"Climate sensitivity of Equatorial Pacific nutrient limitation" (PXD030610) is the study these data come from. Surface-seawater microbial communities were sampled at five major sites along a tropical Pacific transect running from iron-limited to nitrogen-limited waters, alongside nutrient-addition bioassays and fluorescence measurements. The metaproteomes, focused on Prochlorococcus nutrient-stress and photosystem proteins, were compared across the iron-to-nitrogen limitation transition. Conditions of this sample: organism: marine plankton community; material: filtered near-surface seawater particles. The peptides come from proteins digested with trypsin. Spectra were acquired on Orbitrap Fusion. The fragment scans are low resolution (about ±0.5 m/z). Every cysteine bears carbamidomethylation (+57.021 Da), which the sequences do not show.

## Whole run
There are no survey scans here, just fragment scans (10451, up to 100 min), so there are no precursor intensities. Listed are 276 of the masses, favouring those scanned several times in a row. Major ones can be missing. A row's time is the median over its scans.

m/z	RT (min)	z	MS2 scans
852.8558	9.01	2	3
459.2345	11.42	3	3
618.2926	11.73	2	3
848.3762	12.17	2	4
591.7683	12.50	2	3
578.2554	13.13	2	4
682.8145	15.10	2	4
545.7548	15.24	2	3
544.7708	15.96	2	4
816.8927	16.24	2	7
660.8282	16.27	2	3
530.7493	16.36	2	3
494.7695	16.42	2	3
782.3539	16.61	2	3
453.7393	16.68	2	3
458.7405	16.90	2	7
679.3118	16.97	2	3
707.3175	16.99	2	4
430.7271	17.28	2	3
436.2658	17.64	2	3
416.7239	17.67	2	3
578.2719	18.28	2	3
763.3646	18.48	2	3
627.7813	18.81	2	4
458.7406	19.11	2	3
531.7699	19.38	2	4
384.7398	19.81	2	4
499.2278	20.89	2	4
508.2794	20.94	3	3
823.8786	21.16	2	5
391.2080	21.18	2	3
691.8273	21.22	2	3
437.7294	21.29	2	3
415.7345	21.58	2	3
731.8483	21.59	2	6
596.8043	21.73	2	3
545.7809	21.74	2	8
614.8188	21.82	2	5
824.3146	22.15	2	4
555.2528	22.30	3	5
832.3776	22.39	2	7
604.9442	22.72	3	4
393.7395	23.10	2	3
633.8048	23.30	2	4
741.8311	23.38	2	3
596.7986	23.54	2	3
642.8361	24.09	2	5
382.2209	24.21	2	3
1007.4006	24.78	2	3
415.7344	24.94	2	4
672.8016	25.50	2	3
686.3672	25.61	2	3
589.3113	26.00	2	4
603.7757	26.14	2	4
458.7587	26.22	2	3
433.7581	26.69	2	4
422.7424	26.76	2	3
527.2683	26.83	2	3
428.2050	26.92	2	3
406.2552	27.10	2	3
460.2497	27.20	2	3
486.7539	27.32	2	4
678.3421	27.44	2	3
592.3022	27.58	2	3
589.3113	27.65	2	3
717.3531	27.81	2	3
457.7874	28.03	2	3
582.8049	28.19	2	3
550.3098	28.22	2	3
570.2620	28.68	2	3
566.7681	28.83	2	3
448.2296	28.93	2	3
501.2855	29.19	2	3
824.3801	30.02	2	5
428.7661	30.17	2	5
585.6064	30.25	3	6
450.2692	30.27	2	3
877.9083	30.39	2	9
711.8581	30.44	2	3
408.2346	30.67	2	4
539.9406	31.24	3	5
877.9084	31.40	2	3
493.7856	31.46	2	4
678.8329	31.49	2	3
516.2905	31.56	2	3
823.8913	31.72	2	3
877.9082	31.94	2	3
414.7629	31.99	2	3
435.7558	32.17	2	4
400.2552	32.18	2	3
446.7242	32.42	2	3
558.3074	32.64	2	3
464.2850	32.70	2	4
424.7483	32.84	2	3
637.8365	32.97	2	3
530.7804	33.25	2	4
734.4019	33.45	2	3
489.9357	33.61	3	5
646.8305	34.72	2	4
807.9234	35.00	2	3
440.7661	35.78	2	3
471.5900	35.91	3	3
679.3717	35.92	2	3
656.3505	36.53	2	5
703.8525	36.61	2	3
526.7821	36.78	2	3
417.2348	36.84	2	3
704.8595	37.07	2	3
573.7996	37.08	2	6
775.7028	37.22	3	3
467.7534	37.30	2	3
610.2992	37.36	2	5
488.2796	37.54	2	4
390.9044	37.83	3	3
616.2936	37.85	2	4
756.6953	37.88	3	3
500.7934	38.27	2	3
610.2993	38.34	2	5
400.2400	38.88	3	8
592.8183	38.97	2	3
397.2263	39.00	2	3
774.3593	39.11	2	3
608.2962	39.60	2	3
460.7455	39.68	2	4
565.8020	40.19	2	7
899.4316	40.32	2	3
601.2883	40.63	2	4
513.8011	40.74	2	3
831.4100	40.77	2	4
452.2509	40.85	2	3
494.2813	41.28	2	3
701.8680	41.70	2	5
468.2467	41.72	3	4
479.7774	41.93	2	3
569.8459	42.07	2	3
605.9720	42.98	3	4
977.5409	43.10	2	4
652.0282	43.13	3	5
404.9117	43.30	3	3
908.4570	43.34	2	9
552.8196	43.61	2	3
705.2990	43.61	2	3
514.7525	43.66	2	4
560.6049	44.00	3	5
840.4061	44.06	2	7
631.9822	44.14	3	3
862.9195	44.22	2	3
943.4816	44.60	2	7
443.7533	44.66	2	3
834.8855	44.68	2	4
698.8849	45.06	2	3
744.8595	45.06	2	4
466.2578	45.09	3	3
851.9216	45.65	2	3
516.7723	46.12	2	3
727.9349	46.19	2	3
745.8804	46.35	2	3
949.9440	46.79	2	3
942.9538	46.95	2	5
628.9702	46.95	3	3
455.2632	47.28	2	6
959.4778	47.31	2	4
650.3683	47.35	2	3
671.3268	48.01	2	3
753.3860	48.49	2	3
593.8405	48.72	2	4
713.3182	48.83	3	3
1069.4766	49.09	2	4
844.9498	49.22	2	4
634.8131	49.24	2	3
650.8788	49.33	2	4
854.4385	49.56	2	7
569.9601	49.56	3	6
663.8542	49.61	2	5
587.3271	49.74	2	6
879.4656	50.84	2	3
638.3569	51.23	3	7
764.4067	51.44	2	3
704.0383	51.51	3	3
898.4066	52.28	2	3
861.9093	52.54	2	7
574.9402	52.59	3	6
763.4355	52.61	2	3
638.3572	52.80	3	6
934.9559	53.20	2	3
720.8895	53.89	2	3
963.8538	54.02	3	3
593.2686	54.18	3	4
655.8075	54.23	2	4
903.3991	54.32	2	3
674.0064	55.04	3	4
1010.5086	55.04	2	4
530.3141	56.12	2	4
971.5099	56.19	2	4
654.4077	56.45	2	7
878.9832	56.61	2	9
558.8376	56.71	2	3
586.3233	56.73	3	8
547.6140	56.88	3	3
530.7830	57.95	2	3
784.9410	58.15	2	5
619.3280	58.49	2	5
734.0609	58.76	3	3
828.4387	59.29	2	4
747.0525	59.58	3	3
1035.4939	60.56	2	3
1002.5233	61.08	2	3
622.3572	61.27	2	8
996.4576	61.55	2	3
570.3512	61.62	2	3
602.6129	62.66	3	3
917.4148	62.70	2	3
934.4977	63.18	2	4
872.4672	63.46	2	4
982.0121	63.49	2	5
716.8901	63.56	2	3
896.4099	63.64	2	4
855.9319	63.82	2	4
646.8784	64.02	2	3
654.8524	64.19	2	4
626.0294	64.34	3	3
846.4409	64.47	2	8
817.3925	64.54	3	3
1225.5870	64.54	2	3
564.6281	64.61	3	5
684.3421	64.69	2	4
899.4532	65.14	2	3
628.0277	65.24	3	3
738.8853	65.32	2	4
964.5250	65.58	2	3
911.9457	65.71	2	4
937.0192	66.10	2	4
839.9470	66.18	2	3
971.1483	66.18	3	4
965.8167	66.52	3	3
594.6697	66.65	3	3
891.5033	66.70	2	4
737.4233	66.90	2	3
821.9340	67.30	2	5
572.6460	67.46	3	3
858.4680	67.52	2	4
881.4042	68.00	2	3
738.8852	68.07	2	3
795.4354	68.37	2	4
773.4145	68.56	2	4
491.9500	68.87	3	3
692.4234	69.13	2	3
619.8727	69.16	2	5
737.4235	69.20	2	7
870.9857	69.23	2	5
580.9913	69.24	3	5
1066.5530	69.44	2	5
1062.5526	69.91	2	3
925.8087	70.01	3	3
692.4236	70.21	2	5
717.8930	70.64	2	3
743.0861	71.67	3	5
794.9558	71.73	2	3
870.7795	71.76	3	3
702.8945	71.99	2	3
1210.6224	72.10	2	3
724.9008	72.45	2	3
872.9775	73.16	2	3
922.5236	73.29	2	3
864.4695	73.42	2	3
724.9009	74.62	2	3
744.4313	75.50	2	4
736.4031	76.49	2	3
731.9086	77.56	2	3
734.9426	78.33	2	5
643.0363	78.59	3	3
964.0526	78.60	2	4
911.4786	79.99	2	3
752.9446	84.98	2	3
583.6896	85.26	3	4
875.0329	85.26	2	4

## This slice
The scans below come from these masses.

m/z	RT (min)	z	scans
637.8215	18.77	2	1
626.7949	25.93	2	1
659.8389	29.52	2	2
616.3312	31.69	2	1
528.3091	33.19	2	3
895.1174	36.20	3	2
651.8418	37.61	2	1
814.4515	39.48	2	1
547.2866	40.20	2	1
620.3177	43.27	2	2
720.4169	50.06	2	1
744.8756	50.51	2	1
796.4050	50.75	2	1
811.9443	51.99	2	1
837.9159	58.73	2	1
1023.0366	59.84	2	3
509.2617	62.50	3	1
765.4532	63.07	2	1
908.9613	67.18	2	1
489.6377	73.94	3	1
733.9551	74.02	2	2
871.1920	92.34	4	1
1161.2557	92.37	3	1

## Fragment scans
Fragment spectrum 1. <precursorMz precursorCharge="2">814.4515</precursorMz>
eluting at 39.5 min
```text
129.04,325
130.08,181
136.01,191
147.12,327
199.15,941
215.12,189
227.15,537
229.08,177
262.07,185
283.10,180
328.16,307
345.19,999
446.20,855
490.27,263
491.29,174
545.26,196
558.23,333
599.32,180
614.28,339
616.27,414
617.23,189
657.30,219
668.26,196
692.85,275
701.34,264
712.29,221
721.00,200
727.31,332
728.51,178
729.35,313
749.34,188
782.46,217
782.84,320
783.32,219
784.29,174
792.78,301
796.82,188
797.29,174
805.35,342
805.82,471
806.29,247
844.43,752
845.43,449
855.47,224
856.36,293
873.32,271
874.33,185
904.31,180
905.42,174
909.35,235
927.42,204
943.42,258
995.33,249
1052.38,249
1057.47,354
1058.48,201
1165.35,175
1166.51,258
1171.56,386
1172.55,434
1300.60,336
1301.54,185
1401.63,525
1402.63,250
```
Peptide matches:
  ILTENNVDIAVTPTK: 0.99
Ion assignments: y1 at 147.12 | y3 at 345.19 | y4 at 446.20 | y5 at 545.26 | y6 at 616.27 | y7 at 729.35 | y8 at 844.43 | y9 at 943.42 | y10 at 1057.47 | y11 at 1171.56 | y12 at 1300.60 | y13 at 1401.63 | y13²⁺ at 701.34 | b2 at 227.15 | b3 at 328.16 | y1-H2O at 129.04 | y6-NH3 at 599.32 | y7-NH3 at 712.29 | b6-NH3 at 668.26 | a2 at 199.15 | a6 at 657.30 | precursor-H2O²⁺ at 805.82 | y6+i at 617.23 | y8+i at 845.43 | y10+i at 1058.48 | y12+i at 1301.54 | y13+i at 1402.63

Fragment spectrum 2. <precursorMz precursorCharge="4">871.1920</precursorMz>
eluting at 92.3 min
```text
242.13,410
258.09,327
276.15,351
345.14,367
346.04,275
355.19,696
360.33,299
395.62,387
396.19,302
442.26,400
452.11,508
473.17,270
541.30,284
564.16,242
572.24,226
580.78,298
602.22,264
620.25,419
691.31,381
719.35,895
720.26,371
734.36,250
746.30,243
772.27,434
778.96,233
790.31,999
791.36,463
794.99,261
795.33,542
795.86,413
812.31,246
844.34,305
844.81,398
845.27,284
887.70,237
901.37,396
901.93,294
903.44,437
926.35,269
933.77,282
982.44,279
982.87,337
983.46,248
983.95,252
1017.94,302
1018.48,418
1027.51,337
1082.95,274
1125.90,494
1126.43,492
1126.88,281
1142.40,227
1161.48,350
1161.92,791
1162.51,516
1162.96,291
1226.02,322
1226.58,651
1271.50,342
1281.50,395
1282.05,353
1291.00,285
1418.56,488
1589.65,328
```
Peptide matches:
  FQSSAVVALQEASEAYLVGLFEDTNLCAIHAK: 0.99
Ion assignments: y3 at 355.19 | y7 at 812.31 | y8 at 926.35 | y9 at 1027.51 | y10 at 1142.40 | y11 at 1271.50 | y12 at 1418.56 | y14²⁺ at 794.99 | y15²⁺ at 844.34 | y16²⁺ at 901.37 | y17²⁺ at 982.87 | y18²⁺ at 1018.48 | y19²⁺ at 1082.95 | y20²⁺ at 1125.90 | y21²⁺ at 1161.48 | y22²⁺ at 1226.58 | b2 at 276.15 | b6 at 620.25 | b7 at 719.35 | b7²⁺ at 360.33 | b8 at 790.31 | b9 at 903.44 | b11²⁺ at 580.78 | b2-H2O at 258.09 | b3-H2O at 345.14 | b6-H2O at 602.22 | b7+i at 720.26 | b8+i at 791.36

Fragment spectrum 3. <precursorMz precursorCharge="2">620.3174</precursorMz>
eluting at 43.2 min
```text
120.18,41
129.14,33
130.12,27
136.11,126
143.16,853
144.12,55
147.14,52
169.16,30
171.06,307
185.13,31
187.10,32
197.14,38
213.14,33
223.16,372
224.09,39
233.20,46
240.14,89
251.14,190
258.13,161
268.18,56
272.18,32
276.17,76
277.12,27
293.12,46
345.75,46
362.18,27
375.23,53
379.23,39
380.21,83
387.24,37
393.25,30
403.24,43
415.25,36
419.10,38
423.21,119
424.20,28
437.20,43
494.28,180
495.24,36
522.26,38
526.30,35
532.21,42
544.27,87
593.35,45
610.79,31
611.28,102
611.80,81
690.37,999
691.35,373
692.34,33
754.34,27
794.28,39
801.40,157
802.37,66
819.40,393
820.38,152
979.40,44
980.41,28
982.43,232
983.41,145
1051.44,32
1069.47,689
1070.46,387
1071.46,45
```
Peptide matches:
  GISYEPVAFEK: 0.99
Ion assignments: y1 at 147.14 | y2 at 276.17 | y3 at 423.21 | y4 at 494.28 | y5 at 593.35 | y6 at 690.37 | y6²⁺ at 345.75 | y7 at 819.40 | y8 at 982.43 | y9 at 1069.47 | b2 at 171.06 | b3 at 258.13 | y1-H2O at 129.14 | y7-H2O at 801.40 | y9-H2O at 1051.44 | b3-H2O at 240.14 | b4-H2O at 403.24 | b5-H2O at 532.21 | a2 at 143.16 | a4 at 393.25 | a5 at 522.26 | precursor-H2O²⁺ at 611.28 | Imm-F at 120.18 | Imm-Y at 136.11 | y3+i at 424.20 | y4+i at 495.24 | y6+i at 691.35 | y7+i at 820.38 | y8+i at 983.41 | y9+i at 1070.46

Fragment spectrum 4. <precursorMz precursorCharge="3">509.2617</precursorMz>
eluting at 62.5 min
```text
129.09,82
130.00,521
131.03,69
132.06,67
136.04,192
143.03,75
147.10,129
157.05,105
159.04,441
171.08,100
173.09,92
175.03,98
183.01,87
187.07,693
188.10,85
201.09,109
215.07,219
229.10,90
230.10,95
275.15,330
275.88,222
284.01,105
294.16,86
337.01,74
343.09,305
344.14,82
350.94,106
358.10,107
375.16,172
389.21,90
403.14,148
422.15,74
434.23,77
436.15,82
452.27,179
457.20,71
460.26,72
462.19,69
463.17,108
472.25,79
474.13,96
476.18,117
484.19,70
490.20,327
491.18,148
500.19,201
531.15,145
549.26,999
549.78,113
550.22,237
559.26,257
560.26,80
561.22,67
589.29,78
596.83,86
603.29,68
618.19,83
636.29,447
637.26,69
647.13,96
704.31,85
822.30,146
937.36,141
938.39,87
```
Peptide matches:
  EGANGASLQFFKEK: 0.55
  SYNAITGNTSIQQK at M+1: 0.20
Ion assignments, taking the likeliest candidate: y1 at 147.10 | y8³⁺ at 343.09 | y9²⁺ at 549.26 | b2 at 187.07 | b6 at 500.19 | b7²⁺ at 294.16 | b8²⁺ at 350.94 | y1-H2O at 129.09 | a2 at 159.04 | a3 at 230.10 | a6 at 472.25

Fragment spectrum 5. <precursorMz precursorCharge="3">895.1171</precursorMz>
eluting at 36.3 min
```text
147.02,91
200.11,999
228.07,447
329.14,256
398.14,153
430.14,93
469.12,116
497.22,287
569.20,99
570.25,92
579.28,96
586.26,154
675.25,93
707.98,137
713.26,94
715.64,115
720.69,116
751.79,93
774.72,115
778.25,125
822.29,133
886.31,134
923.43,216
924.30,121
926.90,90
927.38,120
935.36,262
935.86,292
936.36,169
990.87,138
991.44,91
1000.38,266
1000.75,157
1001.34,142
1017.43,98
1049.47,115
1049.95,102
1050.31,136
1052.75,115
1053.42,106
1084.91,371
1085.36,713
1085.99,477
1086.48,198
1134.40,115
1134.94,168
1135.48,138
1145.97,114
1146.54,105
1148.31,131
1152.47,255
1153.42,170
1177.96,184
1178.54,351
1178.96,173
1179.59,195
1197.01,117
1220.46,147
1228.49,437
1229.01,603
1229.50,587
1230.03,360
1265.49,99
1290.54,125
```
Peptide matches:
  NITSVAVEPSHSPVITQTM(ox)NGEEVK: 0.99
Ion assignments: y1 at 147.02 | y6 at 675.25 | y7 at 822.29 | y8 at 923.43 | y10 at 1152.47 | y11 at 1265.49 | y14²⁺ at 774.72 | y17²⁺ at 935.86 | y18²⁺ at 1000.38 | y19²⁺ at 1049.47 | y20²⁺ at 1085.36 | y21²⁺ at 1134.94 | y22²⁺ at 1178.54 | y23²⁺ at 1229.01 | b2 at 228.07 | b3 at 329.14 | b6 at 586.26 | b4-H2O at 398.14 | b5-H2O at 497.22 | b6-NH3 at 569.20 | b22-H2O²⁺ at 1145.97 | a2 at 200.11 | b11 or y10-NH3 at 1135.48 | y8+i at 924.30 | y10+i at 1153.42

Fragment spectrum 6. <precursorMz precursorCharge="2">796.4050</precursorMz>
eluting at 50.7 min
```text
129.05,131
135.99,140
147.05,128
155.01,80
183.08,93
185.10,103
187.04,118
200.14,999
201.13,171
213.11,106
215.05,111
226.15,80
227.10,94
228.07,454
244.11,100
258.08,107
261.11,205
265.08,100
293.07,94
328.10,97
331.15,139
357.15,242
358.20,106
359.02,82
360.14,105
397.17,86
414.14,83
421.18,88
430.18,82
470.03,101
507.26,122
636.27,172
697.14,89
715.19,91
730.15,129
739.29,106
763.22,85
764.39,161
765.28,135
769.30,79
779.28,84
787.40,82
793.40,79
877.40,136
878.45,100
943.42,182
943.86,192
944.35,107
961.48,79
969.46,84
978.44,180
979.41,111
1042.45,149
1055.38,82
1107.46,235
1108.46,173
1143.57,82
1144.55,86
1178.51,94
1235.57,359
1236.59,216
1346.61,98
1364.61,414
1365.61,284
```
Peptide matches:
  NIEGAETLQEFVNK: 0.99
Ion assignments: y1 at 147.05 | y2 at 261.11 | y3 at 360.14 | y4 at 507.26 | y5 at 636.27 | y6 at 764.39 | y7 at 877.40 | y8 at 978.44 | y9 at 1107.46 | y10 at 1178.51 | y11 at 1235.57 | y12 at 1364.61 | y13²⁺ at 739.29 | b2 at 228.07 | b3 at 357.15 | b4 at 414.14 | b7 at 715.19 | y1-H2O at 129.05 | y2-NH3 at 244.11 | y8-NH3 at 961.48 | y12-H2O at 1346.61 | b4-NH3 at 397.17 | a2 at 200.14 | precursor-H2O²⁺ at 787.40 | y8+i at 979.41 | y9+i at 1108.46 | y11+i at 1236.59 | y12+i at 1365.61

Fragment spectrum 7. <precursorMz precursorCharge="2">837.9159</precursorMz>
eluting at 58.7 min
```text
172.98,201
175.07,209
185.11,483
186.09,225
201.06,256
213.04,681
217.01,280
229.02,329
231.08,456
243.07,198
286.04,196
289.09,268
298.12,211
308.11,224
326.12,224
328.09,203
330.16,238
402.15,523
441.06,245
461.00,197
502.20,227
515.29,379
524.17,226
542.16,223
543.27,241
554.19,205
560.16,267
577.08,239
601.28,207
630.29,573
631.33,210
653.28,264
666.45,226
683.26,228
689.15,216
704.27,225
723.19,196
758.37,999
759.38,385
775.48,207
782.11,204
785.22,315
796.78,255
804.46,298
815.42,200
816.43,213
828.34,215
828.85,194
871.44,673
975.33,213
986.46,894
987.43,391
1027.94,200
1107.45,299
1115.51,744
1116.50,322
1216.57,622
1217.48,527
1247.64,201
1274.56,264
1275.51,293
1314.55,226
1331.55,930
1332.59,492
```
Peptide matches:
  ETIDTEDIQDLLNR: 0.99
Ion assignments: y1 at 175.07 | y2 at 289.09 | y3 at 402.15 | y4 at 515.29 | y5 at 630.29 | y6 at 758.37 | y7 at 871.44 | y8 at 986.46 | y9 at 1115.51 | y10 at 1216.57 | y11 at 1331.55 | y11²⁺ at 666.45 | b2 at 231.08 | b5 at 560.16 | b6 at 689.15 | y11-NH3 at 1314.55 | b2-H2O at 213.04 | b3-H2O at 326.12 | b4-H2O at 441.06 | b5-H2O at 542.16 | precursor-H2O²⁺ at 828.85 | y5+i at 631.33 | y6+i at 759.38 | y8+i at 987.43 | y9+i at 1116.50 | y10+i at 1217.48 | y11+i at 1332.59

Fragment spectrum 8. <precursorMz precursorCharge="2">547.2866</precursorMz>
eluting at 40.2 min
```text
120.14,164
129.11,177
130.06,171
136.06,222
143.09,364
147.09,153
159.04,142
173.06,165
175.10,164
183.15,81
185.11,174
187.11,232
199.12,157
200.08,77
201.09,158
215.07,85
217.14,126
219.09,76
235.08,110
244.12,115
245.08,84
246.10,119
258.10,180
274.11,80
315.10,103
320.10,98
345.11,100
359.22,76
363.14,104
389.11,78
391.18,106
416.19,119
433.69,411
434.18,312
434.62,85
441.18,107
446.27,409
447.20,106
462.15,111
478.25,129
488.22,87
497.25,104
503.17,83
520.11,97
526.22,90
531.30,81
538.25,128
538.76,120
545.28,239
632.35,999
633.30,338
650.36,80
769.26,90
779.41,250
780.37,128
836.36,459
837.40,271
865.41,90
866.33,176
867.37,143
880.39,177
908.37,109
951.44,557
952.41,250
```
Peptide matches: unassigned

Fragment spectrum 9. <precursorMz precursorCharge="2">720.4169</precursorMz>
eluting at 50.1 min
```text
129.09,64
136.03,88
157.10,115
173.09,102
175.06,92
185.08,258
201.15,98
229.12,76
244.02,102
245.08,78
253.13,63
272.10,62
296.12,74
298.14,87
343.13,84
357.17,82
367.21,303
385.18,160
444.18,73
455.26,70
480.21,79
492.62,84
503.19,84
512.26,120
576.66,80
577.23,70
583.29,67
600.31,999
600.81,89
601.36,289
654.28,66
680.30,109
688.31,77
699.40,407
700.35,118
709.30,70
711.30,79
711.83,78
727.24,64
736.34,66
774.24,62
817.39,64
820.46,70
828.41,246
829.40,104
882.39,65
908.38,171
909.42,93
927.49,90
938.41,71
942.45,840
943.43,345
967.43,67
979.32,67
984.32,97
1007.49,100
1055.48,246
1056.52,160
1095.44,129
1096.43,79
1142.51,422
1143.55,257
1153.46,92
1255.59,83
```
Peptide matches:
  IAISINEVPSGLAR: 0.99
Ion assignments: y1 at 175.06 | y5 at 503.19 | y6 at 600.31 | y7 at 699.40 | y8 at 828.41 | y9 at 942.45 | y10 at 1055.48 | y11 at 1142.51 | y12 at 1255.59 | b2 at 185.08 | b3 at 298.14 | b4 at 385.18 | y2-NH3 at 229.12 | y6-NH3 at 583.29 | b4-H2O at 367.21 | b5-H2O at 480.21 | b10-NH3 at 1007.49 | a4 at 357.17 | a2 or y1-H2O at 157.10 | precursor-H2O²⁺ at 711.30 | y7+i at 700.35 | y8+i at 829.40 | y9+i at 943.43 | y10+i at 1056.52 | y11+i at 1143.55

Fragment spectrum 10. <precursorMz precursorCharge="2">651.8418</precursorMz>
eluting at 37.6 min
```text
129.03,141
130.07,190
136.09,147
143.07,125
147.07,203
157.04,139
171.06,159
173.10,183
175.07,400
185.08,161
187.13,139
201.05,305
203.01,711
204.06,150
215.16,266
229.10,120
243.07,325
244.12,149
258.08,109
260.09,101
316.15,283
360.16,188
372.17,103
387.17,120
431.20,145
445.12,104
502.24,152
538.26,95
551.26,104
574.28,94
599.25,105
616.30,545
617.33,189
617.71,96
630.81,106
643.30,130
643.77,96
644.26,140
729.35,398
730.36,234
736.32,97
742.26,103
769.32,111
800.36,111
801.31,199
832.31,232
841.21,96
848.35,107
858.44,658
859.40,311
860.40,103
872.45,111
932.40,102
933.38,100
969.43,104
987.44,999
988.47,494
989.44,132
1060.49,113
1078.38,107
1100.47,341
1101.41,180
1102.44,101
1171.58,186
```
Peptide matches:
  MAIEEINAAGGVK: 0.99
Ion assignments: y1 at 147.07 | y4 at 360.16 | y5 at 431.20 | y6 at 502.24 | y7 at 616.30 | y8 at 729.35 | y9 at 858.44 | y10 at 987.44 | y11 at 1100.47 | y12 at 1171.58 | b2 at 203.01 | b3 at 316.15 | b4 at 445.12 | b5 at 574.28 | b7 at 801.31 | b8 at 872.45 | y1-H2O at 129.03 | y1-NH3 at 130.07 | y2-NH3 at 229.10 | y7-NH3 at 599.25 | y10-H2O at 969.43 | b2-H2O at 185.08 | a2 at 175.07 | y7+i at 617.33 | y8+i at 730.36 | y9+i at 859.40 | y10+i at 988.47 | y11+i at 1101.41

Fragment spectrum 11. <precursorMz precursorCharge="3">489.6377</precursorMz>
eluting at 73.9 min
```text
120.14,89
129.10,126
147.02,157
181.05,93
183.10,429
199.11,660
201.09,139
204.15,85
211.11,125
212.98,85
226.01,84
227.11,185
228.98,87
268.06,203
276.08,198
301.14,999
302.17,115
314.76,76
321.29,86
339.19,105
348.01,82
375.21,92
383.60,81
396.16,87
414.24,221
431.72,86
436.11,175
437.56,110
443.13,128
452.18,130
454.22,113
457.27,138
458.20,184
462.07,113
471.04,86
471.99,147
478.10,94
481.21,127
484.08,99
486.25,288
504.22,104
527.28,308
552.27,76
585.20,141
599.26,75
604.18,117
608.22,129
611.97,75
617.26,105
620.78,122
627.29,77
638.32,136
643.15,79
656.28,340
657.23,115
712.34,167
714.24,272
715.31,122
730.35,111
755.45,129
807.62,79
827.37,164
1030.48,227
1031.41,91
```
Peptide matches:
  IIPIGAFVEILPGK: 0.99
Ion assignments: y1 at 147.02 | y2 at 204.15 | y3 at 301.14 | y4 at 414.24 | y5 at 527.28 | y6 at 656.28 | y7 at 755.45 | y8²⁺ at 452.18 | y10 at 1030.48 | y12²⁺ at 620.78 | b2 at 227.11 | b7 at 712.34 | b9²⁺ at 471.04 | y4-H2O at 396.16 | y6-H2O at 638.32 | y12-H2O²⁺ at 611.97 | a2 at 199.11 | Imm-F at 120.14 | y6+i at 657.23 | y10+i at 1031.41

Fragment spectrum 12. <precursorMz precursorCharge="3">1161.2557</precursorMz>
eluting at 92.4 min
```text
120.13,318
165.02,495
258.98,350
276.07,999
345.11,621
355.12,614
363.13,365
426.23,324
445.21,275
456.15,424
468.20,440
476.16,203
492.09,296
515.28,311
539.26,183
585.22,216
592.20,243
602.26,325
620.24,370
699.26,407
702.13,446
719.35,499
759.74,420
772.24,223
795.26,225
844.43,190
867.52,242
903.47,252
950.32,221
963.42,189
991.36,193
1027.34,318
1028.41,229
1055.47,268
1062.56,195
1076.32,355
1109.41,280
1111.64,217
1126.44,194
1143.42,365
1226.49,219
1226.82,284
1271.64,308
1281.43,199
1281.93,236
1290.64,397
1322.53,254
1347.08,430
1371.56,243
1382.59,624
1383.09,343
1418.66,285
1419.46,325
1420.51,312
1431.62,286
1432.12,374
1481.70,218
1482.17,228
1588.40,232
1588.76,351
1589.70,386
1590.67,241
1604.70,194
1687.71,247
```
Same neutral mass as scan 2, in a different charge state and at about the same time. Recurring here: that scan's b7, b9, y3, y9, y11, y12, y15²⁺ and y22²⁺.
Peptide matches:
  FQSSAVVALQEASEAYLVGLFEDTNLCAIHAK: 0.99
Ion assignments: y3 at 355.12 | y4 at 468.20 | y5 at 539.26 | y6 at 699.26 | y9 at 1027.34 | y11 at 1271.64 | y12 at 1418.66 | y14 at 1588.76 | y15 at 1687.71 | y15²⁺ at 844.43 | y20²⁺ at 1126.44 | y22²⁺ at 1226.49 | y24²⁺ at 1347.08 | y25²⁺ at 1382.59 | y26²⁺ at 1432.12 | y27²⁺ at 1481.70 | b2 at 276.07 | b3 at 363.13 | b6 at 620.24 | b7 at 719.35 | b9 at 903.47 | b3-H2O at 345.11 | b6-H2O at 602.26 | b8-H2O at 772.24 | b26-H2O²⁺ at 1383.09 | a6 at 592.20 | Imm-F at 120.13 | y9+i at 1028.41 | y14+i at 1589.70

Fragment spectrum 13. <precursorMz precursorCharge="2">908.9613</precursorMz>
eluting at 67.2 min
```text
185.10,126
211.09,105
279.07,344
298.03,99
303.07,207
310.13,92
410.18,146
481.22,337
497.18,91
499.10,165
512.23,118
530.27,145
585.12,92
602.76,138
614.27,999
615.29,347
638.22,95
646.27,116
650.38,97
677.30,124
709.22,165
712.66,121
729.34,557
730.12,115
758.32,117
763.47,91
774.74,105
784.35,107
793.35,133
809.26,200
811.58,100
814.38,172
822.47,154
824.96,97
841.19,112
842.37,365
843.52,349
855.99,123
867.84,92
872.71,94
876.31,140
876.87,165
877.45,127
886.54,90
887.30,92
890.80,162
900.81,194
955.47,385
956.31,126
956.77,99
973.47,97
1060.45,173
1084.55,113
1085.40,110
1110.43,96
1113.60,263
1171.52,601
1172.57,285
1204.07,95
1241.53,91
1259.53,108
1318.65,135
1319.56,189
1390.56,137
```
Peptide matches:
  ELANAFSELIDPVDQR: 0.99
Ion assignments: y2 at 303.07 | y5 at 614.27 | y6 at 729.34 | y7 at 842.37 | y8 at 955.47 | y9 at 1084.55 | y10 at 1171.52 | y11 at 1318.65 | b5 at 499.10 | b6 at 646.27 | b4-H2O at 410.18 | b5-H2O at 481.22 | y5+i at 615.29 | y8+i at 956.31 | y10+i at 1172.57

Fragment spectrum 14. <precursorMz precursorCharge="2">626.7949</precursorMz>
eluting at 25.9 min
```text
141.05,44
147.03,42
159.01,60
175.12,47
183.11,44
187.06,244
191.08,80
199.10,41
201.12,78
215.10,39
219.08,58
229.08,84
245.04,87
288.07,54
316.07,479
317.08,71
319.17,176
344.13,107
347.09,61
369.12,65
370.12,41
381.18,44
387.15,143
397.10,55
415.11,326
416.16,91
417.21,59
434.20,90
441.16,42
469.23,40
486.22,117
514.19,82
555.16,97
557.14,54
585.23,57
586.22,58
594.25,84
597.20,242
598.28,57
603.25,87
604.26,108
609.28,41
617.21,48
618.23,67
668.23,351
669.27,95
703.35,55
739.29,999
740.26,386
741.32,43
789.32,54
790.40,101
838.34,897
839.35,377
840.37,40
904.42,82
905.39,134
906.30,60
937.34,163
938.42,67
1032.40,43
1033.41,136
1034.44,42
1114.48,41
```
Peptide matches:
  ADEVVAAYDSGR: 0.99
Ion assignments: y1 at 175.12 | y3 at 319.17 | y4 at 434.20 | y5 at 597.20 | y6 at 668.23 | y7 at 739.29 | y8 at 838.34 | y9 at 937.34 | y9²⁺ at 469.23 | b2 at 187.06 | b3 at 316.07 | b4 at 415.11 | b5 at 514.19 | b6 at 585.23 | y2-NH3 at 215.10 | b4-H2O at 397.10 | a2 at 159.01 | a3 at 288.07 | a4 at 387.15 | a5 at 486.22 | y5+i at 598.28 | y6+i at 669.27 | y7+i at 740.26 | y8+i at 839.35 | y9+i at 938.42

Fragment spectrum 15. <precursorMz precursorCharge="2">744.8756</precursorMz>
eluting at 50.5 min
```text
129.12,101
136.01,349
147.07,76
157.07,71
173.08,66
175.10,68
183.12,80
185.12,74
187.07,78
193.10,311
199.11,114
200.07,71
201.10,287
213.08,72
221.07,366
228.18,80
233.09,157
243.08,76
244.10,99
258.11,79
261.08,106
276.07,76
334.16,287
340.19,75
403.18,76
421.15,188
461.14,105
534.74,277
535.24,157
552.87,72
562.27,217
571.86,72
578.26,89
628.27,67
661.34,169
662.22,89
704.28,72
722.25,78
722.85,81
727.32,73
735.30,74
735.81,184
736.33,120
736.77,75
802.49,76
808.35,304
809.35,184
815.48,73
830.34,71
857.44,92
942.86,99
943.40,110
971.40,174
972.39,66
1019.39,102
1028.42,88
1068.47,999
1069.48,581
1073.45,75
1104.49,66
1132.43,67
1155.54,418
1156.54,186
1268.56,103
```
Peptide matches: unknown

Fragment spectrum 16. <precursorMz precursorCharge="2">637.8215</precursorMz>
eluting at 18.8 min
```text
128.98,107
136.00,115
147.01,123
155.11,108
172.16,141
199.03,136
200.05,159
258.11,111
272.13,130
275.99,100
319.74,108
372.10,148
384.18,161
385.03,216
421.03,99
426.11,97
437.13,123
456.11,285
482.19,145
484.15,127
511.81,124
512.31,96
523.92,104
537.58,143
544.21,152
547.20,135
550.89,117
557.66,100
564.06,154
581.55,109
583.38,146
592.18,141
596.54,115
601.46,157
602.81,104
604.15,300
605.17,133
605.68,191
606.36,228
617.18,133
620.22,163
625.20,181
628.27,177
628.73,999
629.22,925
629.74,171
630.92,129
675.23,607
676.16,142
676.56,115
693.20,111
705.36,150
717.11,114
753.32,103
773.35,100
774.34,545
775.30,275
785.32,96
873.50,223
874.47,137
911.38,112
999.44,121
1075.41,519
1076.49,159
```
Peptide matches:
  QASDVVAQEATR: 0.99
Ion assignments: y2 at 275.99 | y5 at 604.15 | y6 at 675.23 | y7 at 774.34 | y8 at 873.50 | y8²⁺ at 437.13 | y10 at 1075.41 | b2 at 200.05 | b10 at 999.44 | y2-H2O at 258.11 | b4-NH3 at 385.03 | b5-NH3 at 484.15 | b9-NH3 at 911.38 | precursor-H2O²⁺ at 628.73 | y5+i at 605.17 | y6+i at 676.16 | y7+i at 775.30 | y8+i at 874.47 | y10+i at 1076.49

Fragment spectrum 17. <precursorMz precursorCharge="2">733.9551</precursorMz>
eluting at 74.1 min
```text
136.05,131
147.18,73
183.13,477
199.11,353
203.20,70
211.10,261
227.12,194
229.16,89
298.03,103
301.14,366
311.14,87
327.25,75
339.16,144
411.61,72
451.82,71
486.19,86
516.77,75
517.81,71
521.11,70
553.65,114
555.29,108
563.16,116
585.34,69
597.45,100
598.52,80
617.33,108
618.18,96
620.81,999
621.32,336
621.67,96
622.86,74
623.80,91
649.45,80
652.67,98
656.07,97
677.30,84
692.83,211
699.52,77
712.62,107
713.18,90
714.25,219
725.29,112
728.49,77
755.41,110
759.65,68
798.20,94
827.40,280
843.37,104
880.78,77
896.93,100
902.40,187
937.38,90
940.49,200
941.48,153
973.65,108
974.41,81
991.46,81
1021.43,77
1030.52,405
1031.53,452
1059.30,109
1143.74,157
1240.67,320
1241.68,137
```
The same neutral mass as scan 11, in a different charge state and at about the same time. The peaks in common include that scan's b2, y1, y3, y7, y8²⁺, y10 and y12²⁺.
Peptide matches:
  IIPIGAFVEILPGK: 0.99
Ion assignments: y1 at 147.18 | y3 at 301.14 | y7 at 755.41 | y8 at 902.40 | y8²⁺ at 451.82 | y9 at 973.65 | y10 at 1030.52 | y11 at 1143.74 | y12 at 1240.67 | y12²⁺ at 620.81 | y13²⁺ at 677.30 | b2 at 227.12 | b9 at 940.49 | a2 at 199.11 | b9+i at 941.48 | y12+i at 1241.68

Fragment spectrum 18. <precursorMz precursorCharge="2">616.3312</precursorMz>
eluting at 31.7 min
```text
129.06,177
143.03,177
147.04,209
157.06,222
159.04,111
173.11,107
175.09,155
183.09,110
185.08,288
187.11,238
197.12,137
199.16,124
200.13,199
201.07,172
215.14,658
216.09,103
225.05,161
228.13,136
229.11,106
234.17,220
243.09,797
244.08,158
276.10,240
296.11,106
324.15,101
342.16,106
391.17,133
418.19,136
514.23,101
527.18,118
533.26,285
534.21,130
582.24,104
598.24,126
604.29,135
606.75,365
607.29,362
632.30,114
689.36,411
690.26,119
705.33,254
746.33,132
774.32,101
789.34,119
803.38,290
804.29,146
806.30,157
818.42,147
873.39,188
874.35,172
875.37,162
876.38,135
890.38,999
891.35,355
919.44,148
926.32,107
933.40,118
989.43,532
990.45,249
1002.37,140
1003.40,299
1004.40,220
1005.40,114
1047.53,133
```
Peptide matches:
  ELVSNGVDAISK: 0.99
Ion assignments: y1 at 147.04 | y2 at 234.17 | y4 at 418.19 | y5 at 533.26 | y6 at 632.30 | y7 at 689.36 | y8 at 803.38 | y9 at 890.38 | y10 at 989.43 | b2 at 243.09 | b3 at 342.16 | y1-H2O at 129.06 | y9-NH3 at 873.39 | b2-H2O at 225.05 | b3-H2O at 324.15 | b6-H2O at 582.24 | a2 at 215.14 | precursor-H2O²⁺ at 607.29 | y5+i at 534.21 | y7+i at 690.26 | y8+i at 804.29 | y9+i at 891.35 | y10+i at 990.45

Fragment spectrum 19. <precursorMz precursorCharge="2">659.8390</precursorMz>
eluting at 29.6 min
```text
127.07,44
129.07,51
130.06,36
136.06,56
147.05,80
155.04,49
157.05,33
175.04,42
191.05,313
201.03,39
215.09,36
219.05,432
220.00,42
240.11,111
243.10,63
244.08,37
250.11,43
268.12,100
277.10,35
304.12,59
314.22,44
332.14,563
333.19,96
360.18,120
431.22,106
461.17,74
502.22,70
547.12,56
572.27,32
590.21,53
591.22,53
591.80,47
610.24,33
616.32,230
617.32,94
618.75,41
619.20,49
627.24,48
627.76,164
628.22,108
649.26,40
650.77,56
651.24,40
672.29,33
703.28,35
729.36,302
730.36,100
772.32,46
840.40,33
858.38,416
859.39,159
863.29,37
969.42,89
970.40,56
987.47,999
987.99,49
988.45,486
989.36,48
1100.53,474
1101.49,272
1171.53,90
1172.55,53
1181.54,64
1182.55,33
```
Relative to scan 10, the neutral mass is about 15.99 Da heavier. The peaks in common include that scan's y5, y6, y7, y8, y9, y10, y11 and y12. Moved by the same mass: scan 10's b2 to 219.05, b3 to 332.14, b4 to 461.17, b5 to 590.21.
Peptide matches:
  M(ox)AIEEINAAGGVK: 0.99
Ion assignments: y1 at 147.05 | y4 at 360.18 | y5 at 431.22 | y6 at 502.22 | y7 at 616.32 | y8 at 729.36 | y9 at 858.38 | y10 at 987.47 | y11 at 1100.53 | y12 at 1171.53 | b2 at 219.05 | b3 at 332.14 | b4 at 461.17 | b5 at 590.21 | b6 at 703.28 | b12 at 1172.55 | y1-H2O at 129.07 | y9-H2O at 840.40 | y10-H2O at 969.42 | b2-H2O at 201.03 | b3-H2O at 314.22 | b5-H2O at 572.27 | a2 at 191.05 | a3 at 304.12 | precursor-H2O²⁺ at 650.77 | y7+i at 617.32 | y8+i at 730.36 | y9+i at 859.39 | y11+i at 1101.49

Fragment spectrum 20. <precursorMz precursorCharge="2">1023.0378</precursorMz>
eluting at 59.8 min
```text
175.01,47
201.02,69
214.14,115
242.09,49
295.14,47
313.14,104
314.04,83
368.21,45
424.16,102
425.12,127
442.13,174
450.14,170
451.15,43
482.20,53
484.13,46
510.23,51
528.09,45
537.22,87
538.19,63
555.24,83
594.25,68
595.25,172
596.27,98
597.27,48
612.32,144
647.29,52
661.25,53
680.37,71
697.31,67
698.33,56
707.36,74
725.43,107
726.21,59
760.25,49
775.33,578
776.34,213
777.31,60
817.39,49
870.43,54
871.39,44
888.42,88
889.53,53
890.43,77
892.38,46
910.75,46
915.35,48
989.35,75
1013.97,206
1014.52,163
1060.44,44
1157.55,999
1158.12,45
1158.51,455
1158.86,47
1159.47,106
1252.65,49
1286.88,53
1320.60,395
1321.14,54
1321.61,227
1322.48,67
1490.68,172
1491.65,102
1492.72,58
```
Peptide matches:
  QIAELGIYPAVDPLDSTSR: 0.60
  QIAEIGIYPAVDPLDSTSR: 0.35
Ion assignments, taking the likeliest candidate: y1 at 175.01 | y4 at 450.14 | y7 at 775.33 | y8 at 890.43 | y9 at 989.35 | y10 at 1060.44 | y11 at 1157.55 | y12 at 1320.60 | y14 at 1490.68 | b2 at 242.09 | b3 at 313.14 | b4 at 442.13 | b5 at 555.24 | b6 at 612.32 | b7 at 725.43 | b8 at 888.42 | y6-NH3 at 661.25 | b3-H2O at 295.14 | b4-H2O at 424.16 | b4-NH3 at 425.12 | b5-H2O at 537.22 | b6-H2O at 594.25 | b6-NH3 at 595.25 | b7-H2O at 707.36 | b8-H2O at 870.43 | b12-H2O at 1252.65 | a2 at 214.14 | a7 at 697.31 | precursor-H2O²⁺ at 1013.97 | y4+i at 451.15 | y7+i at 776.34 | b8+i at 889.53 | y14+i at 1491.65

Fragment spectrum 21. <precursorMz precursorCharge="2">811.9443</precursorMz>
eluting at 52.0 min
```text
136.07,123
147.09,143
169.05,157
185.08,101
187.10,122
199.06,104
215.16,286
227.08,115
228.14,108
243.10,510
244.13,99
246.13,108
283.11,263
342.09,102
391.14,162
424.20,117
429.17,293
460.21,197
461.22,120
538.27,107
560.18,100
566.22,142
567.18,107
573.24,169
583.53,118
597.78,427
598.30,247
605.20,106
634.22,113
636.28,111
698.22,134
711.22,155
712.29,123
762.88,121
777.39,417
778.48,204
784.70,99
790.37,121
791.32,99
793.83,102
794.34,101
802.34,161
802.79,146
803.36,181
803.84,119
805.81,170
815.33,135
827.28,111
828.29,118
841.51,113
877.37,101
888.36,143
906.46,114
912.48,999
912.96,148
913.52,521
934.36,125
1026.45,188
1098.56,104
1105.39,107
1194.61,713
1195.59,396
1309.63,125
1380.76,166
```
Peptide matches:
  LEADPANPELILTAR: 0.99
Ion assignments: y2 at 246.13 | y4 at 460.21 | y5 at 573.24 | y7 at 815.33 | y8 at 912.48 | y9 at 1026.45 | y11 at 1194.61 | y11²⁺ at 597.78 | y12 at 1309.63 | y13 at 1380.76 | b2 at 243.10 | b4 at 429.17 | b7 at 711.22 | b8-H2O at 790.37 | a2 at 215.16 | precursor-H2O²⁺ at 802.79 | y11+i at 1195.59

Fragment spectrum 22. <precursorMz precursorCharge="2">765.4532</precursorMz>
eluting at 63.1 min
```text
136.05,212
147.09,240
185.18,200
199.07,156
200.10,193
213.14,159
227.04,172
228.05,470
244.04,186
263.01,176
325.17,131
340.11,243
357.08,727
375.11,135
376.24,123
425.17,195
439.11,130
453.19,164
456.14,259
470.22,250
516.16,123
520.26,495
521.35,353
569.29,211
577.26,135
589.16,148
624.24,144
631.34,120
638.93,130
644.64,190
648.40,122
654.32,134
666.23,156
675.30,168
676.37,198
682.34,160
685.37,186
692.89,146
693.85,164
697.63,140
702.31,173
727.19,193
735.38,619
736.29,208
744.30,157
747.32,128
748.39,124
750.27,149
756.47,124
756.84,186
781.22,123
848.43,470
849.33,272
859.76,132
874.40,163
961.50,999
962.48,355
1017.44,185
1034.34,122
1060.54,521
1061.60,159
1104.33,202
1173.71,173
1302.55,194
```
Peptide matches:
  LNELVLLSQPYIK: 0.99
Ion assignments: y1 at 147.09 | y4 at 520.26 | y5 at 648.40 | y6 at 735.38 | y7 at 848.43 | y8 at 961.50 | y9 at 1060.54 | y10 at 1173.71 | b2 at 228.05 | b3 at 357.08 | b4 at 470.22 | b5 at 569.29 | b6 at 682.34 | y5-NH3 at 631.34 | b3-NH3 at 340.11 | b4-NH3 at 453.19 | a2 at 200.10 | precursor-H2O²⁺ at 756.47 | Imm-Y at 136.05 | y6+i at 736.29 | y7+i at 849.33 | y8+i at 962.48 | y9+i at 1061.60

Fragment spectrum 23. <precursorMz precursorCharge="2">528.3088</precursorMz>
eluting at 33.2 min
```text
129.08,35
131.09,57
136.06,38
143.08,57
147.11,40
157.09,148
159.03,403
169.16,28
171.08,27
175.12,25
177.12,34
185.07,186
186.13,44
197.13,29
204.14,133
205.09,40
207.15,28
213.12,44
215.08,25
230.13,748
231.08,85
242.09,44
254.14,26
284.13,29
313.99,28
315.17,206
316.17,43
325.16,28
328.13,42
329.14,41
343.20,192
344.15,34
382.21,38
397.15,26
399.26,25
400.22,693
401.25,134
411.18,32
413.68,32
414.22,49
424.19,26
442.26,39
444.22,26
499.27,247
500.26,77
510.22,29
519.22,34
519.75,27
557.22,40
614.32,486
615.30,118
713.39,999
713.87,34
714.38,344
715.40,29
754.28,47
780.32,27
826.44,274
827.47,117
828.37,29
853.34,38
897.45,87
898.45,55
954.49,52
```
Peptide matches:
  DNLASIVPVK: 0.98
Ion assignments: y1 at 147.11 | y4 at 442.26 | y8 at 826.44 | b2 at 230.13 | b4 at 414.22 | b6 at 614.32 | y1-H2O at 129.08 | b2-NH3 at 213.12 | b3-H2O at 325.16 | b4-NH3 at 397.15 | a3 at 315.17 | b3 or y3 at 343.20 | y7 or b7 at 713.39 | b6+i at 615.30 | y8+i at 827.47

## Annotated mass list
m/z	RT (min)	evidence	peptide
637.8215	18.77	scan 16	QASDVVAQEATR
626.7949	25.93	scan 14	ADEVVAAYDSGR
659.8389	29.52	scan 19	M(ox)AIEEINAAGGVK
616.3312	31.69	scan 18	ELVSNGVDAISK
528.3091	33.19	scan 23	DNLASIVPVK
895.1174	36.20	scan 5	NITSVAVEPSHSPVITQTM(ox)NGEEVK
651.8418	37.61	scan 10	MAIEEINAAGGVK
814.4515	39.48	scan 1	ILTENNVDIAVTPTK
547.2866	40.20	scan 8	unassigned
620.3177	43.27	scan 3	GISYEPVAFEK
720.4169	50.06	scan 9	IAISINEVPSGLAR
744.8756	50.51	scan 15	unassigned
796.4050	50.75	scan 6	NIEGAETLQEFVNK
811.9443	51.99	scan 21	LEADPANPELILTAR
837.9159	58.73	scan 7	ETIDTEDIQDLLNR
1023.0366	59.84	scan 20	QIAELGIYPAVDPLDSTSR (I or L uncertain)
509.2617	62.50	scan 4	EGANGASLQFFKEK (uncertain)
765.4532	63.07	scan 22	LNELVLLSQPYIK
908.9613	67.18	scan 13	ELANAFSELIDPVDQR
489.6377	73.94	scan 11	IIPIGAFVEILPGK
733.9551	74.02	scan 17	IIPIGAFVEILPGK
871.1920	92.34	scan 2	FQSSAVVALQEASEAYLVGLFEDTNLCAIHAK
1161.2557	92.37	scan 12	FQSSAVVALQEASEAYLVGLFEDTNLCAIHAK